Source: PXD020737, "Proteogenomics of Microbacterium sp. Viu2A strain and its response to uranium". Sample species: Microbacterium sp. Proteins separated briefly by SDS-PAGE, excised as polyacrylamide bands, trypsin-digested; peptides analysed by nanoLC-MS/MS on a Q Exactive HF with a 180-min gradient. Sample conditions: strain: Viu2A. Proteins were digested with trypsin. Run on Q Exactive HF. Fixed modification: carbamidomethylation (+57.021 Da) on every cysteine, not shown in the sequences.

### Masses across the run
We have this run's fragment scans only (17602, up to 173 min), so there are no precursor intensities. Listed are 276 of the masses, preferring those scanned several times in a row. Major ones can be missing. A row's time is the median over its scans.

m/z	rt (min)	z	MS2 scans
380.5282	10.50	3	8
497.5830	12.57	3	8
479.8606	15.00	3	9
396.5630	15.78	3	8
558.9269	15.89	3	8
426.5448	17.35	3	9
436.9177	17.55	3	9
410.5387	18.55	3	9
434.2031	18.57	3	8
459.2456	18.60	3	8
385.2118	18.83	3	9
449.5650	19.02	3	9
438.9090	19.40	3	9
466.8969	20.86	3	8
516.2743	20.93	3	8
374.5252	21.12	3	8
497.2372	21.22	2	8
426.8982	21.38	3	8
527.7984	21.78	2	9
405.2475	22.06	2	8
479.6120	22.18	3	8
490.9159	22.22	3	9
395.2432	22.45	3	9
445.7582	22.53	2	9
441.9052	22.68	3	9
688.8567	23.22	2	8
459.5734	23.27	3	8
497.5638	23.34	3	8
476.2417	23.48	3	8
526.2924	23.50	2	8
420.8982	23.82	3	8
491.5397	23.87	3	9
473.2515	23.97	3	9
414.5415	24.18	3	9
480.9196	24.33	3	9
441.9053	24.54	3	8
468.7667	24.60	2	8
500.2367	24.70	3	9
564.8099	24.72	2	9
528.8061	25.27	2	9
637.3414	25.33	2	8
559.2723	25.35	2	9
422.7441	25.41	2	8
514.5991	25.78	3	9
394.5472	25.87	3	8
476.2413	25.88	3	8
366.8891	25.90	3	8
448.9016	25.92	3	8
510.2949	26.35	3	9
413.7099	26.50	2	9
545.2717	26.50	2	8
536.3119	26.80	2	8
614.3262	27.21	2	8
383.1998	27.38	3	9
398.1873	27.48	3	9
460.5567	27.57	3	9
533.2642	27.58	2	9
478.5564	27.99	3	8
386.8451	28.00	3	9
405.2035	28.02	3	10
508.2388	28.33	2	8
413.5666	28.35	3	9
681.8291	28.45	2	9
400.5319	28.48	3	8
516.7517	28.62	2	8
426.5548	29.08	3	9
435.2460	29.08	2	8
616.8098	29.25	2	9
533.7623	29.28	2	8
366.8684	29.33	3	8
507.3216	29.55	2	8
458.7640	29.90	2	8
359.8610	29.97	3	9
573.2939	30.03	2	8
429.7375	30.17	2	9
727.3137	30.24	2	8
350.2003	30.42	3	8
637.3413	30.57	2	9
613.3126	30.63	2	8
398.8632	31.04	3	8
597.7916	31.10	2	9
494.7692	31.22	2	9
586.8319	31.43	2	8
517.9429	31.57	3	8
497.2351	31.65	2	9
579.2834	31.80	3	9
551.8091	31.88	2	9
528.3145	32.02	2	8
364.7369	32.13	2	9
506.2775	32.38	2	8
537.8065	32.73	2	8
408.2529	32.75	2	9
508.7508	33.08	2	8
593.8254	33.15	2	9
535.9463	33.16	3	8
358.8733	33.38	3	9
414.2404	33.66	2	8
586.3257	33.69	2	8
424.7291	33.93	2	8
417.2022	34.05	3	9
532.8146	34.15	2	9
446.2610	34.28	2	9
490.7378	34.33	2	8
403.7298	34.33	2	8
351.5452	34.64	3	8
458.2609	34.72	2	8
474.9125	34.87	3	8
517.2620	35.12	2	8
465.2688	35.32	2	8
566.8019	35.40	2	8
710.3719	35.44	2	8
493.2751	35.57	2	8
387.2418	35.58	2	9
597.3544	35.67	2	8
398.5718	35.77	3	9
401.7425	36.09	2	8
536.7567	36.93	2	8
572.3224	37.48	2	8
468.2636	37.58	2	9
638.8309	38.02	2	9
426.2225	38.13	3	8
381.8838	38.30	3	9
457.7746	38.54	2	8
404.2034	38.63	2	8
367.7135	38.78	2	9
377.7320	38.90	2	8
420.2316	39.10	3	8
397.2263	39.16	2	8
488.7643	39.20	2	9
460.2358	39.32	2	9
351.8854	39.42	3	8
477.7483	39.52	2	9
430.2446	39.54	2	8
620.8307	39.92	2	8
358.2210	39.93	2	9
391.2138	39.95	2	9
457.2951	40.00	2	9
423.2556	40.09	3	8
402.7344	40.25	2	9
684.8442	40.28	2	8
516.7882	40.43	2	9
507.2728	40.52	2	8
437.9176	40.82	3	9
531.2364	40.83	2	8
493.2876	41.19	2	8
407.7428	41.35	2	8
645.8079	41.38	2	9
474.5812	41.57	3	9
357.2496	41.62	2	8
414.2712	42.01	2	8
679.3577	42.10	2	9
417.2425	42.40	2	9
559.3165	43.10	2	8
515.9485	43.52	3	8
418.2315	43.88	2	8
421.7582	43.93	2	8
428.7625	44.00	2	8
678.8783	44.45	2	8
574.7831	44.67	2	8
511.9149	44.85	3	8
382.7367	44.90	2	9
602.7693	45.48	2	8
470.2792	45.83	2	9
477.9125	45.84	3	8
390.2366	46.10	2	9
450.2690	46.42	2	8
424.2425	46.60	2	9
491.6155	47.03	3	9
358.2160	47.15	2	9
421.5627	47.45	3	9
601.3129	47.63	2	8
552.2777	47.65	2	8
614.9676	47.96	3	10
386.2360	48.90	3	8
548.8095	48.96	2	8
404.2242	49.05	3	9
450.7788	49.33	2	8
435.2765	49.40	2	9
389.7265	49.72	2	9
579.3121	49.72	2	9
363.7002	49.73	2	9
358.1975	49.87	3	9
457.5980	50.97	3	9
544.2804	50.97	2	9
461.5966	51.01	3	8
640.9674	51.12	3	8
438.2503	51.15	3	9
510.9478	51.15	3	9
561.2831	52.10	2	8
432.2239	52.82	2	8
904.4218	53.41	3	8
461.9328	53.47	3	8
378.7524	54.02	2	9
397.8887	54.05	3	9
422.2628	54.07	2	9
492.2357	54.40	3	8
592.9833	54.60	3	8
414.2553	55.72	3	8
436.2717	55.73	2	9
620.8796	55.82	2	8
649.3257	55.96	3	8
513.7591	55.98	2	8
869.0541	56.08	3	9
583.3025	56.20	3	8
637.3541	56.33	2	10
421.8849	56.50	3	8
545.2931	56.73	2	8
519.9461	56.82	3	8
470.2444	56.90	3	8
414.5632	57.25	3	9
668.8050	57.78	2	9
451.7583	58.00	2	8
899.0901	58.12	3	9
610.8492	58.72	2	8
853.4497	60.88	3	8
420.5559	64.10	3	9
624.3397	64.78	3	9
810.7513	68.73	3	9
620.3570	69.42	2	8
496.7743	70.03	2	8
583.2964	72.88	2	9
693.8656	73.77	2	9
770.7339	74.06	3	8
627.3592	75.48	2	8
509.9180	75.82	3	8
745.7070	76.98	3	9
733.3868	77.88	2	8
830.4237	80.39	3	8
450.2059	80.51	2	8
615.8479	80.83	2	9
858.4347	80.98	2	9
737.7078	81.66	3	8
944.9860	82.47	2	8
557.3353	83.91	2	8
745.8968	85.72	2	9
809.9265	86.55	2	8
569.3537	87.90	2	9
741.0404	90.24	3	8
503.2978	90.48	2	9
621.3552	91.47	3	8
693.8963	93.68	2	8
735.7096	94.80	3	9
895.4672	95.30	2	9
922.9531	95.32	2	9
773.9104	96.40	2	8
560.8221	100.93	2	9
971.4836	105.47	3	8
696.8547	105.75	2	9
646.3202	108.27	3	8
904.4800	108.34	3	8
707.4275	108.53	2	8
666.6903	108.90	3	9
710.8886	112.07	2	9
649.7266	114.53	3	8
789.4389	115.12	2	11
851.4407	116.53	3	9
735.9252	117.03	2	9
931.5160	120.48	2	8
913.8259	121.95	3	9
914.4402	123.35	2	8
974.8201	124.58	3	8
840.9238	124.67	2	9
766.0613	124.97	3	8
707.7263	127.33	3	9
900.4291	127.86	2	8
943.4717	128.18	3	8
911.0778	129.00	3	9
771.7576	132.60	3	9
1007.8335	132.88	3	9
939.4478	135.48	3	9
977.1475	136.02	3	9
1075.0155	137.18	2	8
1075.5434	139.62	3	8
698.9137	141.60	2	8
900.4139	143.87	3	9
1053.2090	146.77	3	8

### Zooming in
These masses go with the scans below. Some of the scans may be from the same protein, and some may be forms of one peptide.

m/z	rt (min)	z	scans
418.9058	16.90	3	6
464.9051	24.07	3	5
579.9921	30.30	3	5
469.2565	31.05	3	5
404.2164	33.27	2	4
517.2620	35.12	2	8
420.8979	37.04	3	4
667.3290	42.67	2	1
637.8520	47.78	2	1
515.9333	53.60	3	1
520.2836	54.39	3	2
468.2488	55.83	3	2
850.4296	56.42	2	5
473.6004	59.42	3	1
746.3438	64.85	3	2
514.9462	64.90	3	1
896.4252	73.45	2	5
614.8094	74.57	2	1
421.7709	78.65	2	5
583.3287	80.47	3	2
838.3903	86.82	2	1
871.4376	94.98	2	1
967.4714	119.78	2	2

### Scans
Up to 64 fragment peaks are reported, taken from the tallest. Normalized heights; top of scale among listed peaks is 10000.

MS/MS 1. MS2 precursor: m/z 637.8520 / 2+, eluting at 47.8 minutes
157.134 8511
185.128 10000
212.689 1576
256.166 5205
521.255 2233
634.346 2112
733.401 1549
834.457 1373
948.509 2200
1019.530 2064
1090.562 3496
Interpretation: ALAANTVISASEK
Estimated confidence: confident
Peak annotations: {"a2": 157.134, "b2": 185.128, "b3": 256.166, "y5": 521.255, "y6": 634.346, "y7": 733.401, "y8": 834.457, "y9": 948.509, "y10": 1019.530, "y11": 1090.562}

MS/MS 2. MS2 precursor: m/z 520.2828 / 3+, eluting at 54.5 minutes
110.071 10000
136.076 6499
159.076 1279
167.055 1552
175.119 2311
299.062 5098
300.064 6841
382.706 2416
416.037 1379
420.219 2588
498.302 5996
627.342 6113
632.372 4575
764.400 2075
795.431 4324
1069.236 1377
Interpretation: RLIDEHYLVGSTR
Estimated confidence: confident
Peak annotations: {"H immonium": 110.071, "Y immonium": 136.076, "y1": 175.119, "b6^2+": 382.706, "y4": 420.219, "b4": 498.302, "b5": 627.342, "y6": 632.372, "b6": 764.400, "y7": 795.431}

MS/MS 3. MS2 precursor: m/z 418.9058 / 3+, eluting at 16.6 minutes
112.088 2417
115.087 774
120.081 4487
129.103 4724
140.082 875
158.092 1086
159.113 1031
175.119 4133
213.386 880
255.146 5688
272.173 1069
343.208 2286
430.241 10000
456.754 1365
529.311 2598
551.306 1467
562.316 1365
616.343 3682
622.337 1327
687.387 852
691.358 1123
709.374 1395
Interpretation: RRPSAASVSAPR
Estimated confidence: confident
Peak annotations: {"R-NH3 immonium": 112.088, "y1-NH3": 158.092, "y1": 175.119, "y2-NH3": 255.146, "y2": 272.173, "y3": 343.208, "y4": 430.241, "b9^2+": 456.754, "y5": 529.311, "b5-NH3": 551.306, "y6": 616.343, "b7-NH3": 709.374}

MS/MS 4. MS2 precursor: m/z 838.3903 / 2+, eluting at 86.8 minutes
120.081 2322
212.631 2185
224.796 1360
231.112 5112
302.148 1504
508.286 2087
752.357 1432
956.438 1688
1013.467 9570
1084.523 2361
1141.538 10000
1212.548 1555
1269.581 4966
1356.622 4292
Interpretation: FTASGAGAGGFEDVFSR
Estimated confidence: confident
Peak annotations: {"F immonium": 120.081, "b2-H2O": 231.112, "b3-H2O": 302.148, "y4": 508.286, "y6": 752.357, "y8": 956.438, "y9": 1013.467, "y10": 1084.523, "y11": 1141.538, "y12": 1212.548, "y13": 1269.581, "y14": 1356.622}

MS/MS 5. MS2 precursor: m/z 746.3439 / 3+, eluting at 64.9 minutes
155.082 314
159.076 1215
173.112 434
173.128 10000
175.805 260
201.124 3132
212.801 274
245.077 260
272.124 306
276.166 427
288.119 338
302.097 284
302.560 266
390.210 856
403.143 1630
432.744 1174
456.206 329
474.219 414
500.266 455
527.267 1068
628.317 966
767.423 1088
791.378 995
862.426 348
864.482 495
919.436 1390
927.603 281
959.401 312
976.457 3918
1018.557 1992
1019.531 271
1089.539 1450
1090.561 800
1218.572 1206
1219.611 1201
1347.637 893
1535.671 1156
Interpretation: TVTGEDVGMEELGGAYTHNTR
Estimated confidence: confident
Peak annotations: {"internal TG": 159.076, "a2": 173.128, "b2": 201.124, "internal ED": 245.077, "internal DVG": 272.124, "y2": 276.166, "internal TGE": 288.119, "internal GED": 302.097, "y3": 390.210, "internal TGED": 403.143, "y4": 527.267, "y5": 628.317, "y6": 791.378, "y7": 862.426, "y8": 919.436, "y9": 976.457, "y10": 1089.539, "y11": 1218.572, "y12": 1347.637, "y14": 1535.671}

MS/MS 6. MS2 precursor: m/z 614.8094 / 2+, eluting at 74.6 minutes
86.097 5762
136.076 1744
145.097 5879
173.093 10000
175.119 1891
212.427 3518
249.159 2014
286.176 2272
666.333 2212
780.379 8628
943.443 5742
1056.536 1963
Interpretation: TALYNWAYAR
Estimated confidence: confident
Peak annotations: {"L/I immonium": 86.097, "Y immonium": 136.076, "a2": 145.097, "b2": 173.093, "y1": 175.119, "b3": 286.176, "y5": 666.333, "y6": 780.379, "y7": 943.443, "y8": 1056.536}

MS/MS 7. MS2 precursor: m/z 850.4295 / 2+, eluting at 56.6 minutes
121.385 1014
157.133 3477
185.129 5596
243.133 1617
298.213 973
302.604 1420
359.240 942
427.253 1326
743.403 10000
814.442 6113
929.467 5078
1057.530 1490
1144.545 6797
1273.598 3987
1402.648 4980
Interpretation: AIIEESQDAPEGTLAR
Estimated confidence: confident
Peak annotations: {"a2": 157.133, "b2": 185.129, "internal IE": 243.133, "b3": 298.213, "y3": 359.240, "b4": 427.253, "y7": 743.403, "y8": 814.442, "y9": 929.467, "y10": 1057.530, "y11": 1144.545, "y12": 1273.598, "y13": 1402.648}

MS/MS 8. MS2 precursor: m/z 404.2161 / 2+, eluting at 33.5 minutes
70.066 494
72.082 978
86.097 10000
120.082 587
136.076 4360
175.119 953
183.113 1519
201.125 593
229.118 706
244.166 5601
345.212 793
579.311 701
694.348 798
Interpretation: LDSFTPK
Estimated confidence: confident
Peak annotations: {"P immonium": 70.066, "L/I immonium": 86.097, "F immonium": 120.082, "a2": 201.125, "b2": 229.118, "y2": 244.166, "y3": 345.212, "y5": 579.311, "y6": 694.348}

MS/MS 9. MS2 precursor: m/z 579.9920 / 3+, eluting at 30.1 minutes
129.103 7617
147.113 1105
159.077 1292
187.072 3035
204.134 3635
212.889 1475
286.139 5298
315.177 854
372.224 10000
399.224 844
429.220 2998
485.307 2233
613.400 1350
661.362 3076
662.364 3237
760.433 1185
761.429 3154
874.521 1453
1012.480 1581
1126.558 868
Interpretation: TGRNPQTGAEIKIPAGK
Estimated confidence: confident
Peak annotations: {"y1-H2O": 129.103, "y1": 147.113, "b2": 159.077, "y2": 204.134, "b3": 315.177, "y4": 372.224, "b4": 429.220, "y5": 485.307, "y6": 613.400, "b10": 1012.480}

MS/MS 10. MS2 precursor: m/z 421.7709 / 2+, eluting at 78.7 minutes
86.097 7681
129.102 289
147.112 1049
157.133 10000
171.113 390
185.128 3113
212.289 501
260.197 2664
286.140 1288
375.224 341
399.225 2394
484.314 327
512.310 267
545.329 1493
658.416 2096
Interpretation: AILGLDIK
Estimated confidence: confident
Peak annotations: {"L/I immonium": 86.097, "y1-H2O": 129.102, "y1": 147.112, "a2": 157.133, "internal LG": 171.113, "b2": 185.128, "y2": 260.197, "internal GLD": 286.140, "y3": 375.224, "internal LGLD": 399.225, "y5": 545.329, "y6": 658.416}

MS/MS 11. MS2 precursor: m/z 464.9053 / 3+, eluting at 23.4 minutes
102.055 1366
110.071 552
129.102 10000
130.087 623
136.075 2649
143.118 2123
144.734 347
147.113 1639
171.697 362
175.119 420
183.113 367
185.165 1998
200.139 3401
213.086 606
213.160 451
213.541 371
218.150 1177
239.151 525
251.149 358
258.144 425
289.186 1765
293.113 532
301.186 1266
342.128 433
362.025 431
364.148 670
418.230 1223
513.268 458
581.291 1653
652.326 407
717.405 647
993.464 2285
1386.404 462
Interpretation: VAKTPDEAYEAAK
Estimated confidence: confident
Peak annotations: {"E immonium": 102.055, "y1-H2O": 129.102, "y1-NH3": 130.087, "Y immonium": 136.075, "a2": 143.118, "y1": 147.113, "y2-H2O": 200.139, "y2": 218.150, "y3": 289.186, "internal AKT": 301.186, "internal PDE": 342.128, "internal EAY": 364.148, "y4": 418.230, "y5": 581.291, "y6": 652.326, "y9": 993.464}

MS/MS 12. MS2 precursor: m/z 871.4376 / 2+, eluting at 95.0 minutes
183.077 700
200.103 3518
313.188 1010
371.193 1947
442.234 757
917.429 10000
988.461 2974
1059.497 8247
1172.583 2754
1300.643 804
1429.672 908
Interpretation: AQLEQIAAPGSEWWR
Estimated confidence: confident
Peak annotations: {"b2-NH3": 183.077, "b2": 200.103, "b3": 313.188, "internal QLE": 371.193, "b4": 442.234, "y7": 917.429, "y8": 988.461, "y9": 1059.497, "y10": 1172.583, "y11": 1300.643, "y12": 1429.672}

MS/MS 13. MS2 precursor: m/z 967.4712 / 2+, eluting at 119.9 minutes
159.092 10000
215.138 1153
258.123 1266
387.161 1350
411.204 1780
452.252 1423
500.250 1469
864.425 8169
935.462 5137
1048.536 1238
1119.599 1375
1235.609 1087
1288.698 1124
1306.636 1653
Interpretation: ELWAEADAIAPWEGTFK
Estimated confidence: probable
Peak annotations: {"W immonium": 159.092, "a2": 215.138, "internal WA": 258.123, "b3-H2O": 411.204, "y4": 452.252, "b4": 500.250, "y7": 864.425, "y8": 935.462, "y9": 1048.536}

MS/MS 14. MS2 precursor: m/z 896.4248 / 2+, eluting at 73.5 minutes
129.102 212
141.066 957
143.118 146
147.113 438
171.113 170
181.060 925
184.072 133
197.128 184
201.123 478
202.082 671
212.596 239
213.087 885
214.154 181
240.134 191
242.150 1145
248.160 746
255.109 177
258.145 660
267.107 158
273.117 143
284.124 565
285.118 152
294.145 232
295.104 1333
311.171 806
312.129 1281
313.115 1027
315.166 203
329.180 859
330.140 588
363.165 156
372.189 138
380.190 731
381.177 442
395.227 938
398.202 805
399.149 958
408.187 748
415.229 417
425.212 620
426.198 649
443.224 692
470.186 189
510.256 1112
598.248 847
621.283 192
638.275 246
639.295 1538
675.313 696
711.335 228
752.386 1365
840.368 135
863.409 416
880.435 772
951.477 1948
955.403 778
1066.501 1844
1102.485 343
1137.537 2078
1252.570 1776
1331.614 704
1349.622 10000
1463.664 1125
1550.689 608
Interpretation: AGISNPDADAQIEDFTK
Estimated confidence: confident
Peak annotations: {"y1-H2O": 129.102, "internal GI-CO": 143.118, "y1": 147.113, "internal GI": 171.113, "internal SN-H2O": 184.072, "internal IS": 201.123, "internal SN": 202.082, "internal PD": 213.087, "a3": 214.154, "internal GIS-H2O": 240.134, "b3": 242.150, "y2": 248.160, "internal GIS": 258.145, "internal PDA": 284.124, "b4-H2O": 311.171, "internal ISN": 315.166, "b4": 329.180, "internal GISN": 372.189, "y3": 395.227, "internal PDAD": 399.149, "a5": 415.229, "b5-H2O": 425.212, "b5-NH3": 426.198, "b5": 443.224, "internal PDADA": 470.186, "y4": 510.256, "internal PDADAQ": 598.248, "y5-H2O": 621.283, "b7-NH3": 638.275, "y5": 639.295, "y12^2+": 675.313, "y6": 752.386, "y7-NH3": 863.409, "y7": 880.435, "y8": 951.477, "y9": 1066.501, "y10": 1137.537, "y11": 1252.570, "y12-H2O": 1331.614, "y12": 1349.622, "y13": 1463.664, "y14": 1550.689}

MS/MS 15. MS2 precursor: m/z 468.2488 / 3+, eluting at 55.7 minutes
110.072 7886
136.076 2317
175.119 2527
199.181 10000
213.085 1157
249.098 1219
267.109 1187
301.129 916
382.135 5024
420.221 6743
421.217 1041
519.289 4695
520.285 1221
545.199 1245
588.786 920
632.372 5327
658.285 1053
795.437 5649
Against scan 2, the neutral mass is about 156.10 Da lighter. Shared peaks include scan 2's y1, y4, y6 and y7.
Interpretation: LIDEHYLVGSTR
Estimated confidence: confident
Peak annotations: {"H immonium": 110.072, "Y immonium": 136.076, "y1": 175.119, "a2": 199.181, "internal EH-H2O": 249.098, "internal EH": 267.109, "internal HY": 301.129, "internal DEH": 382.135, "y4": 420.221, "y5": 519.289, "internal DEHY": 545.199, "y10^2+": 588.786, "y6": 632.372, "y7": 795.437}

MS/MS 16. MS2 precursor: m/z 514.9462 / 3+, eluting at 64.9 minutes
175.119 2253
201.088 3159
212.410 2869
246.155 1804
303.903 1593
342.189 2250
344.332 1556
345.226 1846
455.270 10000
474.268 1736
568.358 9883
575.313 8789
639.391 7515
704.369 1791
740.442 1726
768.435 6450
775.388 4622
Interpretation: RNALIAEAETEVAR
Estimated confidence: confident
Peak annotations: {"y1": 175.119, "internal AE": 201.088, "y2": 246.155, "b3": 342.189, "y3": 345.226, "b4": 455.270, "y4": 474.268, "b5": 568.358, "y5": 575.313, "b6": 639.391, "y6": 704.369, "a7": 740.442, "b7": 768.435, "y7": 775.388}

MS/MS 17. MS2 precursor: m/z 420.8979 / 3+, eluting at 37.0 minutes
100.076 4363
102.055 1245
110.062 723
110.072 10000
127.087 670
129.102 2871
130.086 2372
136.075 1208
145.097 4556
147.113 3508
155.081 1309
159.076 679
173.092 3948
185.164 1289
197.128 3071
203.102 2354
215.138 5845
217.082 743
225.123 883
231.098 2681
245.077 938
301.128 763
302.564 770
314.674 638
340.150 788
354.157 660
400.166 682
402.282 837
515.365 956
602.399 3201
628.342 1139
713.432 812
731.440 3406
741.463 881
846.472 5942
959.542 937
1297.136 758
Interpretation: ATEIDESIRVK
Estimated confidence: confident
Peak annotations: {"E immonium": 102.055, "y1-H2O": 129.102, "y1-NH3": 130.086, "a2": 145.097, "y1": 147.113, "b2-H2O": 155.081, "b2": 173.092, "internal TE-CO": 203.102, "internal ES": 217.082, "internal TE": 231.098, "internal DE": 245.077, "y3": 402.282, "y4": 515.365, "y5": 602.399, "y6-H2O": 713.432, "y6": 731.440, "y7": 846.472, "y8": 959.542}

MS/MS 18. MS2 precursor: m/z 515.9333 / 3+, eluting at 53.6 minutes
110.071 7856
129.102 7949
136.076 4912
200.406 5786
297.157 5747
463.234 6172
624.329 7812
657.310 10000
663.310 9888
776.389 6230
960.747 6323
Interpretation: YRVDELIGHGGMAK
Estimated confidence: probable
Peak annotations: {"H immonium": 110.071, "y1-H2O": 129.102, "Y immonium": 136.076, "y5": 463.234, "y7": 657.310, "b5": 663.310, "b6": 776.389}

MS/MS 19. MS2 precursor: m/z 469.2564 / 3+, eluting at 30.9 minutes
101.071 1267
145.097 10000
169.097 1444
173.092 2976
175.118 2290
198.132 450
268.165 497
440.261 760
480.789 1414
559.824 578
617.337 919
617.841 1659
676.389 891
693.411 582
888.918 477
Interpretation: TADSAPAVPRPPAR
Estimated confidence: probable
Peak annotations: {"a2": 145.097, "internal AP": 169.097, "b2": 173.092, "y1": 175.118, "internal PAV": 268.165, "y4": 440.261, "y9^2+": 480.789, "y11^2+": 559.824, "y12^2+": 617.337, "y6-NH3": 676.389, "y6": 693.411}

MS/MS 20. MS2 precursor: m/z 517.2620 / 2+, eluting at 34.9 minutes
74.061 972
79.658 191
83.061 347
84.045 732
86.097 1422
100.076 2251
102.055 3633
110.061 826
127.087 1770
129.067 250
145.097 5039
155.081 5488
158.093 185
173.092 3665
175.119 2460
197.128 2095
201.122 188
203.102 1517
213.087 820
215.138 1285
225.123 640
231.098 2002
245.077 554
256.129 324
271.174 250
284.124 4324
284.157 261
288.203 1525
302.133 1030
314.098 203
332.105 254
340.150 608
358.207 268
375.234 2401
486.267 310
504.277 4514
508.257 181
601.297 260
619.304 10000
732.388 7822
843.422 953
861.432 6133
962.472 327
Against scan 17, the neutral mass is about 227.16 Da lighter. The peaks in common include scan 17's b2. Moved by the same mass: that scan's y3 to 175.119 (y1 here), y4 to 288.203 (y2 here), y5 to 375.234 (y3 here), y6 to 504.277 (y4 here), y7 to 619.304 (y5 here).
Interpretation: ATEIDESIR
Estimated confidence: confident
Peak annotations: {"T immonium": 74.061, "E-H2O immonium": 84.045, "L/I immonium": 86.097, "E immonium": 102.055, "a2": 145.097, "b2-H2O": 155.081, "y1-NH3": 158.093, "b2": 173.092, "y1": 175.119, "internal SI": 201.122, "internal TE-CO": 203.102, "internal TE-H2O": 213.087, "internal TE": 231.098, "internal DE": 245.077, "y2-NH3": 271.174, "b3-H2O": 284.124, "y2": 288.203, "b3": 302.133, "y3-NH3": 358.207, "y3": 375.234, "y4-H2O": 486.267, "y4": 504.277, "parent-H2O^2+": 508.257, "y5-H2O": 601.297, "y5": 619.304, "y6": 732.388, "y7-H2O": 843.422, "y7": 861.432, "y8": 962.472}

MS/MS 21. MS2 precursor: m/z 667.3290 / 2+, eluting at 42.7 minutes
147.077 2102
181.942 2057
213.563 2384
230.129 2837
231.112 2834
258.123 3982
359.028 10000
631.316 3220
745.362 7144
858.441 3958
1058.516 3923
Interpretation: QFAELNANSPSR
Estimated confidence: probable
Peak annotations: {"b2-H2O": 258.123, "y6": 631.316, "y7": 745.362, "y8": 858.441, "y10": 1058.516}

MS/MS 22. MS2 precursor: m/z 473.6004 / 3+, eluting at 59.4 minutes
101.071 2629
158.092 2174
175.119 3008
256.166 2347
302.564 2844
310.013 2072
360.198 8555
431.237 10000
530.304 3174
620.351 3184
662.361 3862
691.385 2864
Interpretation: SGPVHALVQVAGGAR
Estimated confidence: probable
Peak annotations: {"Q immonium": 101.071, "y1-NH3": 158.092, "y1": 175.119, "y4": 360.198, "y5": 431.237, "y6": 530.304, "b7": 662.361}

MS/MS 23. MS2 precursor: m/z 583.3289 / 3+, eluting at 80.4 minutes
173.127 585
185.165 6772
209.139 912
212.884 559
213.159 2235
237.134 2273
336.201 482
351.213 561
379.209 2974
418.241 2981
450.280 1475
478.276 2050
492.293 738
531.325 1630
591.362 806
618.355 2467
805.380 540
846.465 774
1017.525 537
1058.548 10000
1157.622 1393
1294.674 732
Interpretation: VLAAVHVPDDLSLATAR
Estimated confidence: confident
Peak annotations: {"a2": 185.165, "internal VH-CO": 209.139, "b2": 213.159, "internal VH": 237.134, "internal VHV": 336.201, "internal AAVH": 379.209, "y4": 418.241, "y5": 531.325, "b6": 591.362, "y6": 618.355, "y8": 846.465, "b10": 1017.525, "y10": 1058.548, "y11": 1157.622, "y12": 1294.674}

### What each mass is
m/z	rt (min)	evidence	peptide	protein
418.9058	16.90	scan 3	RRPSAASVSAPR	Dihydrolipoamide acetyltransferase component of pyruvate dehydrogenase complex (A0AAD3ZYM6)
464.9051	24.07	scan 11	VAKTPDEAYEAAK	sucC
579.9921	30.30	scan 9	TGRNPQTGAEIKIPAGK	HU family DNA-binding protein (A0ACD4B633)
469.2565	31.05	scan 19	TADSAPAVPRPPAR	Acetolactate synthase (A0AAJ5SGX7)
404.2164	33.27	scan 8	LDSFTPK	Peptidase M13 (A0AAD3X4Q1)
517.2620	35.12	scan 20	ATEIDESIR	rpsM
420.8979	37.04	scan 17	ATEIDESIRVK	rpsM
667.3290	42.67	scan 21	QFAELNANSPSR	DUF11 domain-containing protein (A0AAD3X4N1)
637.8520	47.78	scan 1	ALAANTVISASEK	non-specific serine/threonine protein kinase (A0A4Y4B0H0)
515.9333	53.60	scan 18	YRVDELIGHGGMAK	non-specific serine/threonine protein kinase (A0A4Y4B0H0)
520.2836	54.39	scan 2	RLIDEHYLVGSTR	Transcriptional regulator (A0A4Y4B345)
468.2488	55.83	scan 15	LIDEHYLVGSTR	Transcriptional regulator (A0A4Y4B345)
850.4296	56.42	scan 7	AIIEESQDAPEGTLAR	Peptidase M13 (A0AAD3X4Q1)
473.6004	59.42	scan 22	SGPVHALVQVAGGAR	SDR family oxidoreductase (A0ACD4B2B6)
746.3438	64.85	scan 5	TVTGEDVGMEELGGAYTHNTR	Acyl-CoA carboxylase subunit beta (A0AAJ5VDB9)
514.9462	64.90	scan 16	RNALIAEAETEVAR	DivIVA domain-containing protein (A0ACD4B9V8)
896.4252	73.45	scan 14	AGISNPDADAQIEDFTK	ABC transporter substrate-binding protein (A0AAD3ZZA7)
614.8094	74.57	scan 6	TALYNWAYAR	gltX
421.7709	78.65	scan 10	AILGLDIK	sucC
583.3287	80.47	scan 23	VLAAVHVPDDLSLATAR	zwf
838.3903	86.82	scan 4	FTASGAGAGGFEDVFSR	DnaJ domain-containing protein (A0ACD4B5J1)
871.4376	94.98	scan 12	AQLEQIAAPGSEWWR	Glycoside hydrolase family 13 protein (A0AAD3ZY46)
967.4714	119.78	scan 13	ELWAEADAIAPWEGTFK	ABC transporter substrate-binding protein (A0AAD3ZZA7)

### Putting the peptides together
- Scans 1 and 18: 2 peptides of non-specific serine/threonine protein kinase (MLI01_01260, A0A4Y4B0H0, Microbacterium maritypicum). These scans cover residues 12-25 and 467-479 of its 562 residues.
- Scans 2 and 15: 2 peptides of Transcriptional regulator (MLI01_10960, A0A4Y4B345, Microbacterium maritypicum). These scans cover residues 38-50 of its 122 residues.
- Scans 7 and 8: 2 peptides of Peptidase M13 (F6W70_01225, A0AAD3X4Q1, Microbacterium maritypicum). These scans cover residues 61-76 and 385-391 of its 654 residues.
- Scans 10 and 11: 2 peptides of Succinate--CoA ligase [ADP-forming] subunit beta (sucC, A0AAD3X1V0, Microbacterium maritypicum). These scans cover residues 61-81 of its 388 residues.
- Scans 13 and 14: 2 peptides of ABC transporter substrate-binding protein (F6W70_05415, A0AAD3ZZA7, Microbacterium maritypicum). These scans cover residues 377-393 and 486-502 of its 550 residues.
- Scans 17 and 20: 2 peptides of 30S ribosomal protein S13 (rpsM, A0ACD4B4K8, Microbacterium maritypicum). These scans cover residues 36-46 of its 124 residues.